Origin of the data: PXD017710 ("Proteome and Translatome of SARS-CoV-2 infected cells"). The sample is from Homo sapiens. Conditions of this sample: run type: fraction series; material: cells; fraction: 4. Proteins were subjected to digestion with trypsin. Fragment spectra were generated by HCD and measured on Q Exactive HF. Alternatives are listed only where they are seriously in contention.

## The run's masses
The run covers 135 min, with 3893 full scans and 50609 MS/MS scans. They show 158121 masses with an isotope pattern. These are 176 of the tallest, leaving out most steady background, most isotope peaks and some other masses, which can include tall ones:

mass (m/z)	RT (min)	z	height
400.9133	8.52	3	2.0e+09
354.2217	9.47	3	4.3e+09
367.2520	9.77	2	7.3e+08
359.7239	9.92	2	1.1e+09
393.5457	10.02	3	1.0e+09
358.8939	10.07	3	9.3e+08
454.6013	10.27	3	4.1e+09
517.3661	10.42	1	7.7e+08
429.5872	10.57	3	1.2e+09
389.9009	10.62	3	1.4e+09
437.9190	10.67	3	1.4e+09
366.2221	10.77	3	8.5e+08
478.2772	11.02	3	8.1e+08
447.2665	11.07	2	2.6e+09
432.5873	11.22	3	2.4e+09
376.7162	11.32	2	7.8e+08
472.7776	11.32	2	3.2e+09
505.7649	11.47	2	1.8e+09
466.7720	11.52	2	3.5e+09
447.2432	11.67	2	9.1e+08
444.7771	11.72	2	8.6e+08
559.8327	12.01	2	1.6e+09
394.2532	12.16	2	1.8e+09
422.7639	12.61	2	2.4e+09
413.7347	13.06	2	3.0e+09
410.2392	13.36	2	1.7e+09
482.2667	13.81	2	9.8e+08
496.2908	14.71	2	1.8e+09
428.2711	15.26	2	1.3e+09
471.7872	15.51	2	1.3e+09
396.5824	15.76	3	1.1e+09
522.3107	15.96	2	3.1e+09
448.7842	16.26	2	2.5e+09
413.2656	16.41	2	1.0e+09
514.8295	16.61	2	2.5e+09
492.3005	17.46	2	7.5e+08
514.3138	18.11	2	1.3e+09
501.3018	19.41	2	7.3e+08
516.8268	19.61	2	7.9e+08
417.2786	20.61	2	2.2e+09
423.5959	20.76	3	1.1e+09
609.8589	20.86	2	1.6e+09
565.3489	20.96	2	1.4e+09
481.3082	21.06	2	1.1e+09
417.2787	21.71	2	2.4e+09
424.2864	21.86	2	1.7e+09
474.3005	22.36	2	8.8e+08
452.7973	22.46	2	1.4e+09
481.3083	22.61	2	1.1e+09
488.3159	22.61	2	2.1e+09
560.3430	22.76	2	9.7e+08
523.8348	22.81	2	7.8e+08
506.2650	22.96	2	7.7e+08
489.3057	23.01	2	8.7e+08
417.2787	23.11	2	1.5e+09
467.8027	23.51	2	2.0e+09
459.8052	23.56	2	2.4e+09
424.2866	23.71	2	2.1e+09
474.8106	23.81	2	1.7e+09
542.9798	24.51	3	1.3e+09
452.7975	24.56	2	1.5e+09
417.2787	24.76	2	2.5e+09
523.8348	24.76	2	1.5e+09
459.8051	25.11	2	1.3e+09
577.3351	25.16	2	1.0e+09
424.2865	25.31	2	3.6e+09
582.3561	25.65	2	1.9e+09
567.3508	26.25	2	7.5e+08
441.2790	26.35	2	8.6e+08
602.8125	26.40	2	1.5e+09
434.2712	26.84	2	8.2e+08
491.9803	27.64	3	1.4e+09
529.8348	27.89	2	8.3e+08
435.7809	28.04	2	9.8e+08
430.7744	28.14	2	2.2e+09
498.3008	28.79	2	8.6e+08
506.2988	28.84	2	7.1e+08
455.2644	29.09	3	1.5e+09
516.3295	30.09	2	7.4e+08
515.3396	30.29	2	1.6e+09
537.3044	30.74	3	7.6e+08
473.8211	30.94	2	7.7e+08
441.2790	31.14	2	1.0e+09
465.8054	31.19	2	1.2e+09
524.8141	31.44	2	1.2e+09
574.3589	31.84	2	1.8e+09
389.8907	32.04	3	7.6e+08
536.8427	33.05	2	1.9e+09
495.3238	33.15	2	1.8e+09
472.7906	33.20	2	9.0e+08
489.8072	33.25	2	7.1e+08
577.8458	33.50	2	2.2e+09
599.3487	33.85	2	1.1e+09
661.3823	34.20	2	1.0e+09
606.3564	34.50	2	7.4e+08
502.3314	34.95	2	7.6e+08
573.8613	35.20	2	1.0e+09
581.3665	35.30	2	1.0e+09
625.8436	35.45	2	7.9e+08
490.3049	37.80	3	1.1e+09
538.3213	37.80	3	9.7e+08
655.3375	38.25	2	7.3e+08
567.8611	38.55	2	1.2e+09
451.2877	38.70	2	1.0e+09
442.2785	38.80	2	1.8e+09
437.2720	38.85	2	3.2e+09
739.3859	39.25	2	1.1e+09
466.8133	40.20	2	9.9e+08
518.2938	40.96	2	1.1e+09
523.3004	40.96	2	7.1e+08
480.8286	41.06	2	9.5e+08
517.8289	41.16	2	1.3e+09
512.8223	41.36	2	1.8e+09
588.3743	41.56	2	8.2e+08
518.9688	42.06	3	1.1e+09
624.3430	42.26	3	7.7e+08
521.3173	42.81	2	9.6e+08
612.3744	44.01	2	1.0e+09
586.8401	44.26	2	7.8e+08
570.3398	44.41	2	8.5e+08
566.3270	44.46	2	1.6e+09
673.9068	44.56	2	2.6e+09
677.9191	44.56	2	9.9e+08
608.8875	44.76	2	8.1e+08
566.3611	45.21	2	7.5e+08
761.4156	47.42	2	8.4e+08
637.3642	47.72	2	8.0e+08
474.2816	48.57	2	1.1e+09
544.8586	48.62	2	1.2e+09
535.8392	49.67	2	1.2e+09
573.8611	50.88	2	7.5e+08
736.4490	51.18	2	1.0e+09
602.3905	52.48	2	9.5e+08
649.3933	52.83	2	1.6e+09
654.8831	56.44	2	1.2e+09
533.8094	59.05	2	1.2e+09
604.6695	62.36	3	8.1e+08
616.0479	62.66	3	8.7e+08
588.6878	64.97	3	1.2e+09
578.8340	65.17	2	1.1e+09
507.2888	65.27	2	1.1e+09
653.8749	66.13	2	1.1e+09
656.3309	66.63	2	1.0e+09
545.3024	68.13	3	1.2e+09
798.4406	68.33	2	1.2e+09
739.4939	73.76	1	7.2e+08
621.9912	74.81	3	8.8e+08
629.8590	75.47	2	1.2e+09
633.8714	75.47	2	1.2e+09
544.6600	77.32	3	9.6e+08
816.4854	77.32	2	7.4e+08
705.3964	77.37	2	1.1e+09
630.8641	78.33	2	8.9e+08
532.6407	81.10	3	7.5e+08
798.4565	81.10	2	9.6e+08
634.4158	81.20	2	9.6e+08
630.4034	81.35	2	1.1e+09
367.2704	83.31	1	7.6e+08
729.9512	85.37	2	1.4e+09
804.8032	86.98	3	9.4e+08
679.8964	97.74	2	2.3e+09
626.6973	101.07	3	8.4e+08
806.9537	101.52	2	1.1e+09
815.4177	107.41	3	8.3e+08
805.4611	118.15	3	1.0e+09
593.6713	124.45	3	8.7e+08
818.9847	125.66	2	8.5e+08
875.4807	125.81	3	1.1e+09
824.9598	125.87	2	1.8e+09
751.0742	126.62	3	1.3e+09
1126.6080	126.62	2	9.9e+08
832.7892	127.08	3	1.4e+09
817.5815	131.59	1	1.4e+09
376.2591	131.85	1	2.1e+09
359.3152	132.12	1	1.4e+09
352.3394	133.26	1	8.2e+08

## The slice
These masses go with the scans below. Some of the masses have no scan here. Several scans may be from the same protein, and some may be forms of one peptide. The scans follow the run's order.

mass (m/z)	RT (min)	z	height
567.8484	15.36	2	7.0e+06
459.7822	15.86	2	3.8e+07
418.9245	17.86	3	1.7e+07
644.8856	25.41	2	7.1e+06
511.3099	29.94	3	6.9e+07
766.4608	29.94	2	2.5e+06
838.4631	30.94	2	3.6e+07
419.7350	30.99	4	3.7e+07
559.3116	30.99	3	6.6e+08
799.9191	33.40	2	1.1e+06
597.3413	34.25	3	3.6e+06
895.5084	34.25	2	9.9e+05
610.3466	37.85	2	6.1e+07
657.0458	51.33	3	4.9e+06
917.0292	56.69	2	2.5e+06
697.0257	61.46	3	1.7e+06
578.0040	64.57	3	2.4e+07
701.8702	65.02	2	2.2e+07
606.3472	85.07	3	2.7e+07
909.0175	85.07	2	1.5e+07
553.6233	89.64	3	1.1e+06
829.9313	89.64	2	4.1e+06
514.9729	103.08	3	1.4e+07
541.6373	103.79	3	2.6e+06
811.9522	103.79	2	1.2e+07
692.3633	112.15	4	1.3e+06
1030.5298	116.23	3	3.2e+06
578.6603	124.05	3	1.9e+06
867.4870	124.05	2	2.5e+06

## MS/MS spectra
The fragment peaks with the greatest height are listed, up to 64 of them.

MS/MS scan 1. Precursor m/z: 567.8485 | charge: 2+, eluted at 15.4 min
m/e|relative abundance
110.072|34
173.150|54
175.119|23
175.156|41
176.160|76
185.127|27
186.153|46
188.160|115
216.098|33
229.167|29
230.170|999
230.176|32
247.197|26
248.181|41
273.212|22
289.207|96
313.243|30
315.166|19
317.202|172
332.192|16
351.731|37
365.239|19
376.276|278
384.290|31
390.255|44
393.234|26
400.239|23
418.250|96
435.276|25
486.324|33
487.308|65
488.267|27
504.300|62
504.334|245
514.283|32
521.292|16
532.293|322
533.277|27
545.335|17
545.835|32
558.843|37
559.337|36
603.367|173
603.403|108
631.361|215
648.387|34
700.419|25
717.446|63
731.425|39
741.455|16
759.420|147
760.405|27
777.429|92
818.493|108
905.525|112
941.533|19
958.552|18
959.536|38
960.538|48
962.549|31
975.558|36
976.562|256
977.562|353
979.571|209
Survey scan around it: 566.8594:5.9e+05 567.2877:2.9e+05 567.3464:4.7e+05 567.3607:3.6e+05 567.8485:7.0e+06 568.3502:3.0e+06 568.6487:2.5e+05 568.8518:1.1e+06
Candidate peptides: unassigned

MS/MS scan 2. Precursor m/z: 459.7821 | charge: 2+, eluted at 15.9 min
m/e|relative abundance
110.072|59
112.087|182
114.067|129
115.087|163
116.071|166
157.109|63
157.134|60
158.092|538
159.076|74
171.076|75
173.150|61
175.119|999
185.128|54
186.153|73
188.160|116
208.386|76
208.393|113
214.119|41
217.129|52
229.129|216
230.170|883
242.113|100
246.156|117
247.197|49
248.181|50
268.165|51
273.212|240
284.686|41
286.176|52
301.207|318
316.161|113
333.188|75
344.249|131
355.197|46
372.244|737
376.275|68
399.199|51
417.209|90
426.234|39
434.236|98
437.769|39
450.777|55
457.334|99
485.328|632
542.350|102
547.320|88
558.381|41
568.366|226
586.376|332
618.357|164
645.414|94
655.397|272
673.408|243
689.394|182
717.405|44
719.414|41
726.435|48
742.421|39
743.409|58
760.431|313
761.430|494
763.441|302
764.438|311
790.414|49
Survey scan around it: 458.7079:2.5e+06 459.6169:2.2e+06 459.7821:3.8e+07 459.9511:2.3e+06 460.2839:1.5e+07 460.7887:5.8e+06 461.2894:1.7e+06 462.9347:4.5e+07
Candidate peptides:
* (+229.16)-AALTSAR: 99%
Source protein: 26S proteasome non-ATPase regulatory subunit 11 (PSMD11, O00231)
Interpreted peaks: 112.09 immonium R-NH3; 157.11 y1-H2O; 157.13 internal-AL-CO; 158.09 y1-NH3; 159.08 internal-SA; 175.12 y1; 185.13 internal-AL; 229.13 y2-NH3; 230.17 whole tag; 246.16 y2; 268.17 internal-ALT-H2O; 273.21 a1; 286.18 internal-ALT; 301.21 b1; 316.16 y3-NH3; 333.19 y3; 344.25 a2; 372.24 b2; 417.21 y4-NH3; 434.24 y4; 450.78 parent-H2O++; 457.33 a3; 485.33 b3; 547.32 y5; 558.38 a4; 568.37 b4-H2O; 586.38 b4; 618.36 y6; 645.41 a5; 655.40 b5-H2O; 673.41 b5; 726.44 b6-H2O

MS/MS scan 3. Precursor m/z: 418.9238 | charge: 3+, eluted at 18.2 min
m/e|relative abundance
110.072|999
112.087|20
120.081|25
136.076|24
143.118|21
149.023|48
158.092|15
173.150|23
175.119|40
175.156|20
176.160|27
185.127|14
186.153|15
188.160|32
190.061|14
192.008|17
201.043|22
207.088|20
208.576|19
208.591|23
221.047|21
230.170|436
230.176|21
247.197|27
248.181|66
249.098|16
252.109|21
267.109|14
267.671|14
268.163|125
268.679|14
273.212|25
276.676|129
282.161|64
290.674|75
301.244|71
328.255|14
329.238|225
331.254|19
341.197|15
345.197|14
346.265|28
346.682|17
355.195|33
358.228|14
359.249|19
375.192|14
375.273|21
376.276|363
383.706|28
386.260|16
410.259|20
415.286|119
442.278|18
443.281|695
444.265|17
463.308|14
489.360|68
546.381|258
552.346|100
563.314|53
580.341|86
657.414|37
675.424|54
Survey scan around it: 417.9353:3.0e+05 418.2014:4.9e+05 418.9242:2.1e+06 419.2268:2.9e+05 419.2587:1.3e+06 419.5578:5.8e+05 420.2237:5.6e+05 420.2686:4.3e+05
Candidate peptides:
* (+229.16)-VNHEGIK(+229.16): 99%
Source protein: Zinc finger protein 687 (ZNF687, Q8N1G0)
Interpreted peaks: 110.07 immonium H; 230.17 whole tag; 249.10 internal-HE-H2O; 252.11 internal-NH; 267.11 internal-HE; 282.16 b3-NH3++; 290.67 b3++; 301.24 a1; 329.24 b1; 346.68 b4-NH3++; 355.20 b4++; 359.25 y1-NH3; 375.19 b5-NH3++; 376.28 y1; 383.71 b5++; 415.29 a2; 443.28 b2; 489.36 y2; 546.38 y3; 552.35 a3; 563.31 b3-NH3; 580.34 b3; 657.41 y4-H2O; 675.42 y4

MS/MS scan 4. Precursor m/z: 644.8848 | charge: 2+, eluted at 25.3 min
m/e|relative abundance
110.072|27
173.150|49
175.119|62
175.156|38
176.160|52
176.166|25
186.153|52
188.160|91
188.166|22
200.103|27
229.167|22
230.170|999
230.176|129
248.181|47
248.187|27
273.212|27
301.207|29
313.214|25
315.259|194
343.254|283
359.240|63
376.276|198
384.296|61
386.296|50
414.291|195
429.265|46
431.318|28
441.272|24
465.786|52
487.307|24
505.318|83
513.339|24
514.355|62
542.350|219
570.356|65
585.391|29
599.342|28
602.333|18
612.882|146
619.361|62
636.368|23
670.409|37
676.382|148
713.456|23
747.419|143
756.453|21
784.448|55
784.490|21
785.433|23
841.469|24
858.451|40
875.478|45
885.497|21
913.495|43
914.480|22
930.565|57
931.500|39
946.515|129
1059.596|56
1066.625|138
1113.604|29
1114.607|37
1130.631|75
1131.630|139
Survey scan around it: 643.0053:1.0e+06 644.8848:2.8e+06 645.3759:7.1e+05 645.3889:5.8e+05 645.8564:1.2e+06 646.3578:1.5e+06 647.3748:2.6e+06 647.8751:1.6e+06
Candidate peptides:
* (+229.16)-LAQAGNEK(+229.16): 99%
Source protein: Exportin-7 (XPO7, Q9UIA9)
Interpreted peaks: 200.10 internal-AQ; 230.17 whole tag; 315.26 a1; 343.25 b1; 376.28 y1; 386.30 a2; 414.29 b2; 487.31 y2-H2O; 505.32 y2; 514.36 a3; 542.35 b3; 602.33 y3-NH3; 619.36 y3; 636.37 parent-NH3++; 670.41 b5; 676.38 y4; 747.42 y5; 756.45 a6; 784.45 b6; 858.45 y6-NH3; 875.48 y6; 885.50 a7; 913.50 b7; 946.52 y7

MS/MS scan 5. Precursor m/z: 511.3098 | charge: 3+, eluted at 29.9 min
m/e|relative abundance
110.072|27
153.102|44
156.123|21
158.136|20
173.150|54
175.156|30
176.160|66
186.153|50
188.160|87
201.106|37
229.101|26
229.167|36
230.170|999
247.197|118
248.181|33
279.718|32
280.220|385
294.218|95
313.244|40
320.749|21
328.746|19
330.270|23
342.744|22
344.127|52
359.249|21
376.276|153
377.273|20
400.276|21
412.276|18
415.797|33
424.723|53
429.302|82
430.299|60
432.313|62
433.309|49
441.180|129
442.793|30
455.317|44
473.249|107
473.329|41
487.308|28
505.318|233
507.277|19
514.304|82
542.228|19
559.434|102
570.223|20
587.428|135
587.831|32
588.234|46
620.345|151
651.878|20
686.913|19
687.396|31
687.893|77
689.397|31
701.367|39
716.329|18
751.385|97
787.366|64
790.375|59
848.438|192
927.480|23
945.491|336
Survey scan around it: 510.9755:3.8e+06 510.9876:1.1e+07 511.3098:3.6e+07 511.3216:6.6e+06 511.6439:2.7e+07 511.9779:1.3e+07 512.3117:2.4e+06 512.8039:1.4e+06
Candidate peptides:
* (+229.16)-K(+229.16)PPMDEK(+229.16): 99%
Source protein: Glutathione S-transferase A2 (GSTA2, P09210) (or a close relative)
Interpreted peaks: 230.17 whole tag; 294.22 b1++; 342.74 b2++; 344.13 internal-PMD; 359.25 y1-NH3; 376.28 y1; 424.72 y5++; 441.18 internal-PPMD; 473.25 y6++; 487.31 y2-H2O; 505.32 y2; 514.30 b5++; 559.43 a1; 570.22 internal-PPMDE; 587.43 b1; 620.35 y3; 751.39 y4; 848.44 y5; 927.48 y6-H2O; 945.49 y6

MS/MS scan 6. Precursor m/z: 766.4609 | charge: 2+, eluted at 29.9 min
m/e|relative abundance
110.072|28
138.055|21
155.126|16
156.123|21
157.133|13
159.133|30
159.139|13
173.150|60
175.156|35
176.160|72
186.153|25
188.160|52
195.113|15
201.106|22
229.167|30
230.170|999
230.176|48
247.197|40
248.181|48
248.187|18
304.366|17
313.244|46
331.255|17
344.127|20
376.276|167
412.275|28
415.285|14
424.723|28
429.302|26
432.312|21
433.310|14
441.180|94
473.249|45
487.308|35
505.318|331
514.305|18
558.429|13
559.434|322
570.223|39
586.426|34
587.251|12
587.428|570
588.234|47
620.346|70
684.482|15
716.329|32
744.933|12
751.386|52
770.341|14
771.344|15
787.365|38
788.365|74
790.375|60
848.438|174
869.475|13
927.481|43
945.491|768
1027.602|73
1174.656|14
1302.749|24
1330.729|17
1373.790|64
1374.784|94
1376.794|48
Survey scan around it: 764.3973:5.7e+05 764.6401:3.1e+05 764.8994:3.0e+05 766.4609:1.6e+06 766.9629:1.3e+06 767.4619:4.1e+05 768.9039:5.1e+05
Same neutral mass as scan 5, at another charge and at about the same time. Shared peaks include scan 5's y1, y2, y3, y4, y5, y5++, y6 and y6++.
Candidate peptides:
* (+229.16)-K(+229.16)PPMDEK(+229.16): 99%
Source protein: Glutathione S-transferase A2 (GSTA2, P09210) (or a close relative)
Interpreted peaks: 195.11 internal-PP; 230.17 whole tag; 344.13 internal-PMD; 376.28 y1; 424.72 y5++; 441.18 internal-PPMD; 473.25 y6++; 487.31 y2-H2O; 505.32 y2; 514.31 b5++; 559.43 a1; 570.22 internal-PPMDE; 587.43 b1; 620.35 y3; 684.48 b2; 751.39 y4; 848.44 y5; 927.48 y6-H2O; 945.49 y6; 1027.60 b5

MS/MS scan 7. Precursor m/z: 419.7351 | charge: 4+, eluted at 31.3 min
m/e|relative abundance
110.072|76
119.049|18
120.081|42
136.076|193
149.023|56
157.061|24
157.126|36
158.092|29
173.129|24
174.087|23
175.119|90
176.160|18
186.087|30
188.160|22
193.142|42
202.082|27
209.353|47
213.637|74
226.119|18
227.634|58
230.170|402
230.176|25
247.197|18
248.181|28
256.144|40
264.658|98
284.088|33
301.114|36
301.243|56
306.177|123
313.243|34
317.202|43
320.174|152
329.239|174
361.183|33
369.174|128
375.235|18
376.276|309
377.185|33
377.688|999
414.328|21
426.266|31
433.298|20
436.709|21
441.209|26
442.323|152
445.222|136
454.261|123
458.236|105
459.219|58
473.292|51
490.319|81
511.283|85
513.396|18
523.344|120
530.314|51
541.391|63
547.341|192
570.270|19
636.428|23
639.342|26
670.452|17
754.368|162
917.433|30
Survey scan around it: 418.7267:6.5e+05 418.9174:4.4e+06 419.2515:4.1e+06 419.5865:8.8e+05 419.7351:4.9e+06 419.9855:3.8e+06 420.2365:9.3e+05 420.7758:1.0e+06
Candidate peptides:
* (+229.16)-SHGQDYLVGNK(+229.16): 99%
Source protein: Glutathione S-transferase A2 (GSTA2, P09210) (or a close relative)
Interpreted peaks: 110.07 immonium H; 136.08 immonium Y; 158.09 internal-GQ-CO; 186.09 internal-GQ; 227.63 b2++; 230.17 whole tag; 256.14 b3++; 301.11 internal-GQD; 317.20 b1; 320.17 b4++; 369.17 b5-NH3++; 376.28 y1; 377.69 b5++; 426.27 a2; 454.26 b2; 459.22 b6++; 473.29 y2-NH3; 490.32 y2; 511.28 b3; 530.31 y3-NH3; 547.34 y3; 639.34 b4; 754.37 b5; 917.43 b6

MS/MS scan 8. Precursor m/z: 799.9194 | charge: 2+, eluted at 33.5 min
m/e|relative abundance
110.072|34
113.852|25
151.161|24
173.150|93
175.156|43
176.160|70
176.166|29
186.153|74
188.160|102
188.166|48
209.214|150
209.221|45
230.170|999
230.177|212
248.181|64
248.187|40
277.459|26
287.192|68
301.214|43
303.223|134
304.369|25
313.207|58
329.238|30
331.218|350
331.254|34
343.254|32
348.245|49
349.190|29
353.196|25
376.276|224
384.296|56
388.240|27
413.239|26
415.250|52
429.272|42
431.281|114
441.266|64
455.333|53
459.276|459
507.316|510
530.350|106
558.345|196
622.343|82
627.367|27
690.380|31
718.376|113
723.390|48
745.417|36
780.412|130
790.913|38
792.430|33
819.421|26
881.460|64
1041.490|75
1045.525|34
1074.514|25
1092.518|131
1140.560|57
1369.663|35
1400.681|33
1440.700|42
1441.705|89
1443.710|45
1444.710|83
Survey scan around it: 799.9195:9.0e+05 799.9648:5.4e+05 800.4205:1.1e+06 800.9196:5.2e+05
Candidate peptides:
* (+229.16)-TQVC(+57.02)TGTDMK(+229.16): 99%
Source protein: Receptor tyrosine-protein kinase erbB-2 (ERBB2, P04626)
Interpreted peaks: 230.17 whole tag; 303.22 a1; 331.22 b1; 376.28 y1; 431.28 a2; 441.27 b2-H2O; 459.28 b2; 507.32 y2; 530.35 a3; 558.35 b3; 622.34 y3; 690.38 a4; 718.38 b4; 723.39 y4; 780.41 y5; 790.91 parent-H2O++; 819.42 b5; 881.46 y6; 1041.49 y7; 1074.51 b8-H2O; 1092.52 b8; 1140.56 y8

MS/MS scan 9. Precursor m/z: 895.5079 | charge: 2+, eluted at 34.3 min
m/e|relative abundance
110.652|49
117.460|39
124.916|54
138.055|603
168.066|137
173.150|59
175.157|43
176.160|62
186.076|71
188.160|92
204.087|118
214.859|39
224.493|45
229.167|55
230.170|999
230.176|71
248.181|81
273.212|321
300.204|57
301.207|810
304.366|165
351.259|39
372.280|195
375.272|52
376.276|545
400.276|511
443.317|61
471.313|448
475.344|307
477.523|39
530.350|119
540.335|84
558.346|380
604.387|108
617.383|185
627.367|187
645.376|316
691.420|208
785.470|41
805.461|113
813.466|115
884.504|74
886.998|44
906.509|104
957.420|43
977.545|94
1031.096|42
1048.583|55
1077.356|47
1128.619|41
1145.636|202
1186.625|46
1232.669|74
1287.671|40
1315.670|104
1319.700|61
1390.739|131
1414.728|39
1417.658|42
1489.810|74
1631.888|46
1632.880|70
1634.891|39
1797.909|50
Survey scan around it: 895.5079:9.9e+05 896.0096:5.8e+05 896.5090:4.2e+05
Candidate peptides:
* (+229.16)-AVASSPAATNSEVK(+229.16): 99%
Source protein: Calmodulin-regulated spectrin-associated protein 3 (CAMSAP3, Q9P1Y5)
Interpreted peaks: 230.17 whole tag; 273.21 a1; 301.21 b1; 372.28 a2; 376.28 y1; 400.28 b2; 443.32 a3; 471.31 b3; 475.34 y2; 530.35 a4; 540.34 b4-H2O; 558.35 b4; 604.39 y3; 617.38 a5; 627.37 b5-H2O; 645.38 b5; 691.42 y4; 785.47 a7; 805.46 y5; 813.47 b7; 884.50 b8; 887.00 parent-NH3++; 906.51 y6; 977.55 y7; 1048.58 y8; 1128.62 y9-NH3; 1145.64 y9; 1186.63 b11; 1232.67 y10; 1287.67 a12; 1315.67 b12; 1319.70 y11; 1390.74 y12; 1414.73 b13; 1489.81 y13

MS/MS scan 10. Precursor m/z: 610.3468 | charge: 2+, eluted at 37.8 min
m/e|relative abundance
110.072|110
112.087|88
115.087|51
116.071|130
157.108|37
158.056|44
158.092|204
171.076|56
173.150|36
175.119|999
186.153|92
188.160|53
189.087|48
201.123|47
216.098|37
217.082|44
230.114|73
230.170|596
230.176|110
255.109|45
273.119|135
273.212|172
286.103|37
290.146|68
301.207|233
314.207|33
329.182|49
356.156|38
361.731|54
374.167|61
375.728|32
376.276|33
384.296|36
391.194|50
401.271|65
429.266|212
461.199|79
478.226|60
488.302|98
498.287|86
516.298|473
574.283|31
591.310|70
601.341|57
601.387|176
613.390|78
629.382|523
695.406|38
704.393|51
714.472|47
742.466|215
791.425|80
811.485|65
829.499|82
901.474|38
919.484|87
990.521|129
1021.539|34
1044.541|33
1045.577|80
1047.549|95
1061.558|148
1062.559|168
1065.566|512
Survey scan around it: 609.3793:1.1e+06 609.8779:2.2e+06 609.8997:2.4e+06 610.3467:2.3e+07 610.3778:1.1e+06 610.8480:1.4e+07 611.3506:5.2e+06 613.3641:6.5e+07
Candidate peptides:
* (+229.16)-AQSLLSTDR: 99%
Source protein: 26S proteasome non-ATPase regulatory subunit 11 (PSMD11, O00231)
Interpreted peaks: 112.09 immonium R-NH3; 157.11 y1-H2O; 158.09 y1-NH3; 171.08 internal-ST-H2O; 175.12 y1; 189.09 internal-ST; 201.12 internal-SL; 216.10 internal-QS; 217.08 internal-TD; 230.17 whole tag; 273.12 y2-NH3; 273.21 a1; 290.15 y2; 301.21 b1; 314.21 internal-SLL; 329.18 internal-QSL; 374.17 y3-NH3; 391.19 y3; 401.27 a2; 429.27 b2; 461.20 y4-NH3; 478.23 y4; 488.30 a3; 498.29 b3-H2O; 516.30 b3; 574.28 y5-NH3; 591.31 y5; 601.34 parent-H2O++; 601.39 a4; 629.38 b4; 704.39 y6; 714.47 a5; 742.47 b5; 791.43 y7; 811.49 b6-H2O; 829.50 b6; 901.47 y8-H2O; 919.48 y8; 1045.58 b8

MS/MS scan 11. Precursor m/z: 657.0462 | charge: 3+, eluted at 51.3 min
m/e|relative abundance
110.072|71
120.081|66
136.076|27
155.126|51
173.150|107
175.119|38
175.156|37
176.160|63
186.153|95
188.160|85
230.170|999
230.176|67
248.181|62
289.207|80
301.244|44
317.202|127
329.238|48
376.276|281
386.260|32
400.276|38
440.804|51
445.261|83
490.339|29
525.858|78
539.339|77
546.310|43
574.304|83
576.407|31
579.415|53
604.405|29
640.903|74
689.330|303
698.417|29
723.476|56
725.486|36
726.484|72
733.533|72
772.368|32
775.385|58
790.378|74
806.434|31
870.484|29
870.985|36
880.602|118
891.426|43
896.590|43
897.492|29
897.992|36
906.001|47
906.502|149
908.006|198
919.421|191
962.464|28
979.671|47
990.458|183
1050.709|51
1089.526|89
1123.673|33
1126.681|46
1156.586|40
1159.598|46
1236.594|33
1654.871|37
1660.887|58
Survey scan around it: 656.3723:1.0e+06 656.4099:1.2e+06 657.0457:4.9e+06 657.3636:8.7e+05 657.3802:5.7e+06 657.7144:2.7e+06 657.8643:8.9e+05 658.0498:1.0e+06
Candidate peptides:
* (+229.16)-SQEDTEAVFK(+229.16)K(+229.16): 99%
Source protein: U3 small nucleolar RNA-associated protein 6 homolog (UTP6, Q9NYH9)
Interpreted peaks: 120.08 immonium F; 230.17 whole tag; 289.21 a1; 317.20 b1; 376.28 y1; 440.80 y3++; 445.26 b2; 490.34 y4++; 525.86 y5++; 546.31 a3; 574.30 b3; 604.41 internal-VFK(+229.16); 640.90 y7++; 689.33 b4; 698.42 y8++; 733.53 y2; 772.37 b5-H2O; 790.38 b5; 880.60 y3; 891.43 a6; 919.42 b6; 962.46 a7; 979.67 y4; 990.46 b7; 1050.71 y5; 1089.53 b8; 1236.59 b9

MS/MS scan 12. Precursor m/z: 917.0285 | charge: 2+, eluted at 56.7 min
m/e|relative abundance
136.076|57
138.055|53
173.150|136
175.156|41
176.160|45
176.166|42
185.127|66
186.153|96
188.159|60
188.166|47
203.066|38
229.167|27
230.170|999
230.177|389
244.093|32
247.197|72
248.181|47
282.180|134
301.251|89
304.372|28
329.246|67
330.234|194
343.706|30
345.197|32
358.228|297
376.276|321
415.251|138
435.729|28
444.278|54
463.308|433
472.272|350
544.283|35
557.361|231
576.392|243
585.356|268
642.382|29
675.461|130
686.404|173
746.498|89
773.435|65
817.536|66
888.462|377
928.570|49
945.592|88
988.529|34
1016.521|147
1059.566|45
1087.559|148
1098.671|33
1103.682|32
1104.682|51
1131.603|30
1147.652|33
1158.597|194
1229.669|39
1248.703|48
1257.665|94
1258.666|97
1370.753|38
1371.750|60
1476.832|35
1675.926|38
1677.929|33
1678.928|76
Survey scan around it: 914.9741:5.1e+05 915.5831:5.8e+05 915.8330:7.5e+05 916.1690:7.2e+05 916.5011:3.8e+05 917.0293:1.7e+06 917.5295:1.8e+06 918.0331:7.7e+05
Candidate peptides:
* (+229.16)-QGGITSDQAAVISK(+229.16): 99%
Source protein: COMM domain-containing protein 1 (COMMD1, Q8N668)
Interpreted peaks: 203.07 internal-SD; 230.17 whole tag; 244.09 internal-DQ; 330.23 a1; 358.23 b1; 376.28 y1; 415.25 b2; 444.28 a3; 463.31 y2; 472.27 b3; 557.36 a4; 576.39 y3; 585.36 b4; 675.46 y4; 686.40 b5; 746.50 y5; 773.44 b6; 817.54 y6; 888.46 b7; 928.57 y7-NH3; 945.59 y7; 988.53 a8; 1016.52 b8; 1059.57 a9; 1087.56 b9; 1147.65 y9; 1158.60 b10; 1229.67 a11; 1248.70 y10; 1257.67 b11; 1258.67 b11 iso1; 1370.75 b12; 1371.75 b12 iso1

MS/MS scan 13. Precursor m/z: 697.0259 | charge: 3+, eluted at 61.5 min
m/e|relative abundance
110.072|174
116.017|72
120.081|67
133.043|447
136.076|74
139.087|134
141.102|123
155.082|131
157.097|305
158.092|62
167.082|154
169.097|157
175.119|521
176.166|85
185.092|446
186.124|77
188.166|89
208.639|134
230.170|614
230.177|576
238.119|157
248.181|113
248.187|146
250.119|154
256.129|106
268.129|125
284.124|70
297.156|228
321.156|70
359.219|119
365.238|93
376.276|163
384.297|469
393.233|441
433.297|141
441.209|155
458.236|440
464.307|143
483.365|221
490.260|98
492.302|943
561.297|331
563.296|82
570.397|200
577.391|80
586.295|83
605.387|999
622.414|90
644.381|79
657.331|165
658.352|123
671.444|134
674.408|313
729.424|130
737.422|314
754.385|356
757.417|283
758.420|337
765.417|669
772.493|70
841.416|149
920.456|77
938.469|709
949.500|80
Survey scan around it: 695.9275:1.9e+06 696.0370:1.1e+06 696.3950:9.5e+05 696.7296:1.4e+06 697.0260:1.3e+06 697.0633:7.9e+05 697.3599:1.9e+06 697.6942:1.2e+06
Candidate peptides:
* (+229.16)-YVLC(+57.02)PSTTPSPAQPADR: 99%
Source protein: Tyrosine-protein kinase receptor UFO (AXL, P30530)
Interpreted peaks: 133.04 immonium C(cam); 136.08 immonium Y; 141.10 internal-PA-CO; 157.10 internal-PS-CO; 158.09 y1-NH3; 167.08 internal-PS-H2O; 169.10 internal-PA; 175.12 y1; 185.09 internal-PS; 230.17 whole tag; 238.12 internal-SPA-H2O; 256.13 internal-SPA; 284.12 internal-PAD; 297.16 internal-PAQ; 365.24 a1; 393.23 b1; 441.21 y4-NH3; 458.24 y4; 464.31 a2; 492.30 b2; 577.39 a3; 586.30 y5; 605.39 b3; 657.33 y6; 737.42 a4; 754.39 y7; 765.42 b4; 841.42 y8; 920.46 y9-H2O; 938.47 y9; 949.50 b6

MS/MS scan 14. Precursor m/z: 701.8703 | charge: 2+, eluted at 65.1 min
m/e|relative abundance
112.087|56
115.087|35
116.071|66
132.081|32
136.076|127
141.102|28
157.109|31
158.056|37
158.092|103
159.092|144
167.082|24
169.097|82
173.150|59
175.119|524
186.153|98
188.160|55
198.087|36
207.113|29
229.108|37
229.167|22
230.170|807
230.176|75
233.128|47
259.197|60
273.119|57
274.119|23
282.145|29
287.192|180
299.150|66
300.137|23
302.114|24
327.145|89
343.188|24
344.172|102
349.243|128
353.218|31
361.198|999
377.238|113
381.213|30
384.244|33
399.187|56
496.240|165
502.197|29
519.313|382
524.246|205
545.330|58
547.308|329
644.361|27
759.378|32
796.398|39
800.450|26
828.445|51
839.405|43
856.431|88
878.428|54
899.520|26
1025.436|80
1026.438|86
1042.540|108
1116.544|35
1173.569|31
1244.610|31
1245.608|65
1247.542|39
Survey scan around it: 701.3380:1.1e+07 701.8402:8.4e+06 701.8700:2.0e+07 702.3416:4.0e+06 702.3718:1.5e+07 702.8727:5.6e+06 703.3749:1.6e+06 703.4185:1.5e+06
Candidate peptides:
* (+229.16)-GPYPPSVDWR: 99%
Source protein: Pro-cathepsin H (CTSH, P09668)
Interpreted peaks: 112.09 immonium R-NH3; 136.08 immonium Y; 157.11 y1-H2O; 158.09 y1-NH3; 159.09 immonium W; 175.12 y1; 230.17 whole tag; 259.20 a1; 274.12 internal-DW-CO; 282.15 internal-PPS; 287.19 b1; 302.11 internal-DW; 343.19 y2-H2O; 344.17 y2-NH3; 361.20 y2; 381.21 internal-PPSV; 384.24 b2; 399.19 internal-PSVD; 496.24 internal-PPSVD; 519.31 a3; 547.31 b3; 644.36 b4; 759.38 y6; 800.45 a6; 828.45 b6; 839.41 y7-NH3; 856.43 y7; 1042.54 b8; 1116.54 y9

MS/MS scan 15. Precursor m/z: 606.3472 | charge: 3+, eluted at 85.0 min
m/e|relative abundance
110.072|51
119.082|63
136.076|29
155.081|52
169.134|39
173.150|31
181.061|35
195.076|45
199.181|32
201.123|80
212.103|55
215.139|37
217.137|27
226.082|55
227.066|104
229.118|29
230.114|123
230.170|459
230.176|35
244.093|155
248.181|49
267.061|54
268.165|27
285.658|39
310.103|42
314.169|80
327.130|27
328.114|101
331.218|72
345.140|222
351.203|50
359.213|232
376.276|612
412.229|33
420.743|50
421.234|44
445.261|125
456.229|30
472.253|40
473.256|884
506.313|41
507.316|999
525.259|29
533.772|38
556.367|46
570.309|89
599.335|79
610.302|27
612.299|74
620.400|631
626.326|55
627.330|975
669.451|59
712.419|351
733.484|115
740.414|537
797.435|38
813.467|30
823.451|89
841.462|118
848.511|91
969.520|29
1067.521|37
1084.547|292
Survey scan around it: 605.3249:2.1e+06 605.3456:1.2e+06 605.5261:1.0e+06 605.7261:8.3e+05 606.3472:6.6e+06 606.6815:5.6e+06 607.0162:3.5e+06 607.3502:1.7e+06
Candidate peptides:
* (+229.16)-ENPGLTQDIIMK(+229.16): 99%
Source protein: Programmed cell death protein 10 (PDCD10, Q9BUL8)
Interpreted peaks: 155.08 internal-PG; 201.12 internal-DI-CO; 212.10 internal-NP; 215.14 internal-LT; 229.12 internal-DI; 230.11 internal-TQ; 230.17 whole tag; 244.09 internal-QD; 268.17 internal-PGL; 327.13 internal-TQD-H2O; 331.22 a1; 345.14 internal-TQD; 359.21 b1; 376.28 y1; 445.26 a2; 456.23 b2-NH3; 473.26 b2; 507.32 y2; 570.31 b3; 599.34 a4; 610.30 b4-NH3; 612.30 internal-PGLTQD; 620.40 y3; 627.33 b4; 712.42 a5; 733.48 y4; 740.41 b5; 813.47 a6; 823.45 b6-H2O; 841.46 b6; 848.51 y5; 969.52 b7; 1067.52 b8-NH3; 1084.55 b8

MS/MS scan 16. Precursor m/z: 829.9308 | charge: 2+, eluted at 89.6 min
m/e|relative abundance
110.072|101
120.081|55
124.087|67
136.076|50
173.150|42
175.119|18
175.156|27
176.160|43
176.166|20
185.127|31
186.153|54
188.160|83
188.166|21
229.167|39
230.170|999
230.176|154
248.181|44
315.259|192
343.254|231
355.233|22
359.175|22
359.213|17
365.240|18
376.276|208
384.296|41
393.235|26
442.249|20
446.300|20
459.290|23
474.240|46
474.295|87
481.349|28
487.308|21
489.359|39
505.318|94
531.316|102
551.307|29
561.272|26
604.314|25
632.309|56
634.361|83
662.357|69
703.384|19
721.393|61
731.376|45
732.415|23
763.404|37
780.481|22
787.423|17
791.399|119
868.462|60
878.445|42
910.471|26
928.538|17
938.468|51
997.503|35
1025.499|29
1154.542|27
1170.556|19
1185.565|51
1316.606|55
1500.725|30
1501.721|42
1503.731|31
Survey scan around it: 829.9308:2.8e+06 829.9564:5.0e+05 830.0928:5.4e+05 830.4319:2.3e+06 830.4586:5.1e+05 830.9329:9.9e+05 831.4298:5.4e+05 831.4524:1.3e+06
Candidate peptides:
* (+229.16)-IMGMEFSEEK(+229.16): 99%
Source protein: Mitogen-activated protein kinase 13 (MAPK13, O15264)
Interpreted peaks: 120.08 immonium F; 230.17 whole tag; 315.26 a1; 343.25 b1; 376.28 y1; 446.30 a2; 474.30 b2; 487.31 y2-H2O; 505.32 y2; 531.32 b3; 634.36 y3; 662.36 b4; 703.38 y4-H2O; 721.39 y4; 763.40 a5; 791.40 b5; 868.46 y5; 910.47 a6; 938.47 b6; 997.50 y6; 1025.50 b7; 1154.54 b8; 1185.57 y8; 1316.61 y9

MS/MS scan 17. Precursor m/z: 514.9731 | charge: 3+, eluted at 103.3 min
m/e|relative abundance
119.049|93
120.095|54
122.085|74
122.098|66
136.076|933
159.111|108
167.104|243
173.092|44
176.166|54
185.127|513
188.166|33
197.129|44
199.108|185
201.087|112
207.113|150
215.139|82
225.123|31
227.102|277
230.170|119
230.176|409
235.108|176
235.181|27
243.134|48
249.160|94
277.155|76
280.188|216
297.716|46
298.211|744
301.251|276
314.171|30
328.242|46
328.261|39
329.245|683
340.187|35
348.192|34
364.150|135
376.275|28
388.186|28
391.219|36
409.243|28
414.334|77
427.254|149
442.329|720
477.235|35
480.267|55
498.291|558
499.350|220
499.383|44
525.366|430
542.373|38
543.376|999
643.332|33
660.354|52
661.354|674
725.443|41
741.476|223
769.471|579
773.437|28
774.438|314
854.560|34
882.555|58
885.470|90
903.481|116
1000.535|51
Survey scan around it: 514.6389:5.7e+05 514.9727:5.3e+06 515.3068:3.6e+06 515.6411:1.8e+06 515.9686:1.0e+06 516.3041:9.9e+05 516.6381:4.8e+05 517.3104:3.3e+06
Candidate peptides: unassigned

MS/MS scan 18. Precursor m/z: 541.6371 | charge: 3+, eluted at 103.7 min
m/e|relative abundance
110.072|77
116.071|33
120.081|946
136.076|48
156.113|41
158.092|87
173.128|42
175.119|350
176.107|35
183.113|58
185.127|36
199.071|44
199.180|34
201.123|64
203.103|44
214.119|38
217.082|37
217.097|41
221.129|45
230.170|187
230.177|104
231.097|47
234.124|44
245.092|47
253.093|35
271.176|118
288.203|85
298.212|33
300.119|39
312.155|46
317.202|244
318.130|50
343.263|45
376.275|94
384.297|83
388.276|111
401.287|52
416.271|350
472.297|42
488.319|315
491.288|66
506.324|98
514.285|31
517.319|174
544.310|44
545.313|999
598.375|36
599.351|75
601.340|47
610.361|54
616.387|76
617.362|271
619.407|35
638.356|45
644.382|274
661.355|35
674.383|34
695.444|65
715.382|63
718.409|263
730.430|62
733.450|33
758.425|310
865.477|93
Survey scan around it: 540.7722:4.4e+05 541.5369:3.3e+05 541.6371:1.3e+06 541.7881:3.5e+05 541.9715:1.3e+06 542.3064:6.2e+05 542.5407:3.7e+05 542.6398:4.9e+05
Candidate peptides:
* (+229.16)-SVEVNFTESLLR: 99%
Source protein: Programmed cell death protein 10 (PDCD10, Q9BUL8)
Interpreted peaks: 120.08 immonium F; 158.09 y1-NH3; 173.13 internal-SL-CO; 175.12 y1; 183.11 internal-SL-H2O; 199.07 internal-ES-H2O; 201.12 internal-SL; 203.10 internal-TE-CO; 214.12 internal-VN; 217.08 internal-ES; 230.17 whole tag; 231.10 internal-TE; 271.18 y2-NH3; 288.20 y2; 300.12 internal-TES-H2O; 317.20 b1; 318.13 internal-TES; 388.28 a2; 401.29 y3; 416.27 b2; 488.32 y4; 517.32 a3; 545.31 b3; 599.35 y5-H2O; 616.39 a4; 617.36 y5; 644.38 b4; 718.41 y6; 730.43 a5; 758.43 b5; 865.48 y7

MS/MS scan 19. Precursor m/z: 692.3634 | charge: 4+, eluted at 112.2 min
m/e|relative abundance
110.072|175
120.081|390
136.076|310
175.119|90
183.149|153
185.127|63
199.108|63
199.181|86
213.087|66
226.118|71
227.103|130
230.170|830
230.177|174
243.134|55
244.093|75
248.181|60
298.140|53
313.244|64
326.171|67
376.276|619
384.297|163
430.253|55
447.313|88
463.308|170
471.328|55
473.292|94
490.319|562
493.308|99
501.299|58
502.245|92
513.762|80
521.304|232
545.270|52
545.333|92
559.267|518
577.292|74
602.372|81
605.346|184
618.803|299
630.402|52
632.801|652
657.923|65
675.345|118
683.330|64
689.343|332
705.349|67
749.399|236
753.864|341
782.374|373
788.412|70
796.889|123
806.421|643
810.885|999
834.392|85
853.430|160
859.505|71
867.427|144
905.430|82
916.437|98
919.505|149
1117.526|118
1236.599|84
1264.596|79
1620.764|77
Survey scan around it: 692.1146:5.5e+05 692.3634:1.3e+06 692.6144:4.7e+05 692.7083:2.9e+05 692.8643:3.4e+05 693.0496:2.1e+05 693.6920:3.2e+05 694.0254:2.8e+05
Candidate peptides:
* (+229.16)-RDENVC(+57.02)NFLEGGLLIGGSDNK(+229.16) selected as M+1: 99%
Source protein: AP-3 complex subunit sigma-1 (AP3S1, Q92572)
Interpreted peaks: 120.08 immonium F; 230.17 whole tag; 243.13 internal-LE; 244.09 internal-EN; 376.28 y1; 473.29 y2-NH3; 490.32 y2; 501.30 b2; 502.25 b6++; 559.27 b7++; 605.35 y3; 632.80 b8++; 675.35 y4-NH3; 689.34 b9++; 749.40 y5; 753.86 b10++; 782.37 b11++; 788.41 y6-H2O; 806.42 y6; 810.89 b12++; 867.43 b13++; 919.51 y7; 1117.53 b7; 1236.60 a8; 1264.60 b8; 1620.76 b12

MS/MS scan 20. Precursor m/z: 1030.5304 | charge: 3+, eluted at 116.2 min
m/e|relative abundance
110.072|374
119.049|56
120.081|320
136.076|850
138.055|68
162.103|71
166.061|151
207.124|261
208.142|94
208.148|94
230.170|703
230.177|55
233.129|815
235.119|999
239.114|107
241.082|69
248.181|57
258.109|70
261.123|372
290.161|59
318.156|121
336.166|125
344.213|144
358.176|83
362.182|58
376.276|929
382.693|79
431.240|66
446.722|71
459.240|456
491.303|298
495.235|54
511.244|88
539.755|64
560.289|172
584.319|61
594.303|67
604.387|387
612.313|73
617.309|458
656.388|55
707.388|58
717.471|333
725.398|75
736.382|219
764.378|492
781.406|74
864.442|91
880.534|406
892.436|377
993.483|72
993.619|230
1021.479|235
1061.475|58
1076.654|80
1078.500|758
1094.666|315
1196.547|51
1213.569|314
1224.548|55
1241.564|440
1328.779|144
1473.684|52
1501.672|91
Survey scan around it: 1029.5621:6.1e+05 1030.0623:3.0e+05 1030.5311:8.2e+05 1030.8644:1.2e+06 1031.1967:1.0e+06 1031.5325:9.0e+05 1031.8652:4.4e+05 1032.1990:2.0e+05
Candidate peptides:
* (+229.16)-NDTGFQEGYPYPYPHTLYLLDK(+229.16): 99%
Source protein: Large ribosomal subunit protein mL37 (MRPL37, Q9BZE1)
Interpreted peaks: 110.07 immonium H; 120.08 immonium F; 136.08 immonium Y; 207.12 internal-PH-CO; 230.17 whole tag; 233.13 internal-YP-CO; 235.12 internal-PH; 239.11 internal-HT; 258.11 internal-QE; 261.12 internal-YP; 318.16 internal-PHT-H2O; 336.17 internal-PHT; 344.21 b1; 358.18 internal-PYP; 376.28 y1; 459.24 b2; 491.30 y2; 495.24 internal-PYPH; 560.29 b3; 604.39 y3; 612.31 internal-PHTLY; 617.31 b4; 717.47 y4; 725.40 internal-PHTLYL; 736.38 a5; 764.38 b5; 864.44 a6; 880.53 y5; 892.44 b6; 993.48 a7; 993.62 y6; 1021.48 b7; 1061.48 b8-NH3; 1076.65 y7-H2O; 1078.50 b8; 1094.67 y7; 1213.57 a9; 1224.55 b9-NH3; 1241.56 b9; 1328.78 y9; 1473.68 a11; 1501.67 b11

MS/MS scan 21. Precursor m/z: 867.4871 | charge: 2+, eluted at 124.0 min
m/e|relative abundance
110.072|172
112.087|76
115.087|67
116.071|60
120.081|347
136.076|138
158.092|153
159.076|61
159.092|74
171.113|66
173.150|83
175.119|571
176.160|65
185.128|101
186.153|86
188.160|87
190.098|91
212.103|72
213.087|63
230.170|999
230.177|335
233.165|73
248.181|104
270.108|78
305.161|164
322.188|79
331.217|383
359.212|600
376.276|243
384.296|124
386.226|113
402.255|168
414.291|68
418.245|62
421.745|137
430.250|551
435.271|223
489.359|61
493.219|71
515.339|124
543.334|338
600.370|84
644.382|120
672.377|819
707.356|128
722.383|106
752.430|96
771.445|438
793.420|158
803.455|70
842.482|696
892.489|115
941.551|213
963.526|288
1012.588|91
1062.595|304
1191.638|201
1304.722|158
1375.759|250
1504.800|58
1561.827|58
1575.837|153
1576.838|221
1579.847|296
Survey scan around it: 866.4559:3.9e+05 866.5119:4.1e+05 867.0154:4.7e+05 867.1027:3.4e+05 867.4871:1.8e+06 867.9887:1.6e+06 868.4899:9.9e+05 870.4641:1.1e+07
Candidate peptides:
* (+229.16)-EALEVAVAGTELFR: 99%
Source protein: U3 small nucleolar RNA-associated protein 6 homolog (UTP6, Q9NYH9)
Interpreted peaks: 112.09 immonium R-NH3; 120.08 immonium F; 158.09 y1-NH3; 159.08 internal-GT; 171.11 internal-VA; 175.12 y1; 185.13 internal-AL; 230.17 whole tag; 305.16 y2-NH3; 322.19 y2; 331.22 a1; 359.21 b1; 402.26 a2; 418.25 y3-NH3; 430.25 b2; 435.27 y3; 515.34 a3; 543.33 b3; 644.38 a4; 672.38 b4; 722.38 y6; 771.45 b5; 793.42 y7; 842.48 b6; 892.49 y8; 941.55 b7; 963.53 y9; 1012.59 b8; 1062.60 y10; 1191.64 y11; 1304.72 y12; 1375.76 y13

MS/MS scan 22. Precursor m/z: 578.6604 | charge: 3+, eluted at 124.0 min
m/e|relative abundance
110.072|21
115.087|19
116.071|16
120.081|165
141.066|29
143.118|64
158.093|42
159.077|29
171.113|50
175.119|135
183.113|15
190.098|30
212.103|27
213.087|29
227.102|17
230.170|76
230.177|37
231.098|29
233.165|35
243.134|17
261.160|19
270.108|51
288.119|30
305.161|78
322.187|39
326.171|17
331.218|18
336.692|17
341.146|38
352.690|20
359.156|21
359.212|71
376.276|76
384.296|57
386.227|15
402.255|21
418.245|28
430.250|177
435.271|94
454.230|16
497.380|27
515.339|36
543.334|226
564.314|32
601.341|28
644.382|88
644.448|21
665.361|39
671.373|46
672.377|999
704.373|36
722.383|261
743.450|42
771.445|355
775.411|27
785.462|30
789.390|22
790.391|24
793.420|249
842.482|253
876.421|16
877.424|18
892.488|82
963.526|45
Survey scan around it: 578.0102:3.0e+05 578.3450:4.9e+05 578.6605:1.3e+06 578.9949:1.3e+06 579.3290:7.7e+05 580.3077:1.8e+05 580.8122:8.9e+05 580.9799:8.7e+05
The same neutral mass as scan 21, at another charge and at about the same time. Recurring here: scan 21's b6, y1, y2, y3, y6, y7, y8 and y9.
Candidate peptides:
* (+229.16)-EALEVAVAGTELFR: 99%
Source protein: U3 small nucleolar RNA-associated protein 6 homolog (UTP6, Q9NYH9)
Interpreted peaks: 120.08 immonium F; 141.07 internal-GT-H2O; 143.12 internal-VA-CO; 158.09 y1-NH3; 159.08 internal-GT; 171.11 internal-VA; 175.12 y1; 213.09 internal-TE-H2O; 230.17 whole tag; 231.10 internal-TE; 233.17 internal-LF-CO; 243.13 internal-LE; 261.16 internal-LF; 270.11 internal-GTE-H2O; 288.12 internal-GTE; 305.16 y2-NH3; 322.19 y2; 331.22 a1; 352.69 y6-H2O++; 359.16 internal-AGTE; 359.21 b1; 402.26 a2; 418.25 y3-NH3; 430.25 b2; 435.27 y3; 515.34 a3; 543.33 b3; 564.31 y4; 644.38 a4; 665.36 y5; 672.38 b4; 704.37 y6-H2O; 722.38 y6; 743.45 a5; 771.45 b5; 775.41 y7-H2O; 793.42 y7; 842.48 b6; 892.49 y8; 963.53 y9

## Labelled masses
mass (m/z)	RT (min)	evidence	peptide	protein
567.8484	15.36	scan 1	unlabelled	-
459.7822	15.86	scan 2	(+229.16)-AALTSAR	PSMD11
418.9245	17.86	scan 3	(+229.16)-VNHEGIK(+229.16)	ZNF687
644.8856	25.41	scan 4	(+229.16)-LAQAGNEK(+229.16)	XPO7
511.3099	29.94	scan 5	(+229.16)-K(+229.16)PPMDEK(+229.16)	GSTA2 (or a close relative)
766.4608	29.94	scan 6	(+229.16)-K(+229.16)PPMDEK(+229.16)	GSTA2 (or a close relative)
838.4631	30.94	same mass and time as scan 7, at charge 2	(+229.16)-SHGQDYLVGNK(+229.16)	GSTA2 (or a close relative)
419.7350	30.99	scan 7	(+229.16)-SHGQDYLVGNK(+229.16)	GSTA2 (or a close relative)
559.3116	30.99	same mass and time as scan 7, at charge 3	(+229.16)-SHGQDYLVGNK(+229.16)	GSTA2 (or a close relative)
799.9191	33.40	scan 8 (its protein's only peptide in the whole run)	(+229.16)-TQVC(+57.02)TGTDMK(+229.16)	ERBB2 (rests on one peptide)
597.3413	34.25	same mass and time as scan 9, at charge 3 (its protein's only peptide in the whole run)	(+229.16)-AVASSPAATNSEVK(+229.16)	CAMSAP3 (rests on one peptide)
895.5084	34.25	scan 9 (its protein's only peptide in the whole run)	(+229.16)-AVASSPAATNSEVK(+229.16)	CAMSAP3 (rests on one peptide)
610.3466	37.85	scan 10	(+229.16)-AQSLLSTDR	PSMD11
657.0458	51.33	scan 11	(+229.16)-SQEDTEAVFK(+229.16)K(+229.16)	UTP6
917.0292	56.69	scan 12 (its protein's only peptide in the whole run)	(+229.16)-QGGITSDQAAVISK(+229.16)	COMMD1 (rests on one peptide)
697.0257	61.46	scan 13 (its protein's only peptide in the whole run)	(+229.16)-YVLC(+57.02)PSTTPSPAQPADR	AXL (rests on one peptide)
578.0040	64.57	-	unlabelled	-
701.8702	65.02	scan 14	(+229.16)-GPYPPSVDWR	CTSH
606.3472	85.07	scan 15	(+229.16)-ENPGLTQDIIMK(+229.16)	PDCD10
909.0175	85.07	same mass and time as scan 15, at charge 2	(+229.16)-ENPGLTQDIIMK(+229.16)	PDCD10
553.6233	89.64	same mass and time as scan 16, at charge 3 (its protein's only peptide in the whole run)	(+229.16)-IMGMEFSEEK(+229.16)	MAPK13 (rests on one peptide)
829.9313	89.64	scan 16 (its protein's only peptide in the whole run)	(+229.16)-IMGMEFSEEK(+229.16)	MAPK13 (rests on one peptide)
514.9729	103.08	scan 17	unlabelled	-
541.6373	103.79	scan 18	(+229.16)-SVEVNFTESLLR	PDCD10
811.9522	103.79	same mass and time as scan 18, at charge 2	(+229.16)-SVEVNFTESLLR	PDCD10
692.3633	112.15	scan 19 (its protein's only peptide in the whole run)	(+229.16)-RDENVC(+57.02)NFLEGGLLIGGSDNK(+229.16) selected as M+1	AP3S1 (rests on one peptide)
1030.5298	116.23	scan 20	(+229.16)-NDTGFQEGYPYPYPHTLYLLDK(+229.16)	MRPL37
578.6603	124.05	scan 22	(+229.16)-EALEVAVAGTELFR	UTP6
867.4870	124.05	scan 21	(+229.16)-EALEVAVAGTELFR	UTP6

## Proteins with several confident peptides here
- Scans 2 and 10: 2 peptides of 26S proteasome non-ATPase regulatory subunit 11 (PSMD11, O00231). These scans cover residues 12-20 and 188-194 of its 422 residues.
- Scans 5, 6 and 7: 2 peptides of Glutathione S-transferase A2 (GSTA2, P09210). These scans cover residues 142-152 and 205-211 of its 222 residues. Each could also come from a close relative.
- Scans 11, 21 and 22: 2 peptides of U3 small nucleolar RNA-associated protein 6 homolog (UTP6, Q9NYH9). These scans cover residues 387-400 and 453-463 of its 597 residues.
- Scans 15 and 18: 2 peptides of Programmed cell death protein 10 (PDCD10, Q9BUL8). These scans cover residues 54-65 and 71-82 of its 212 residues.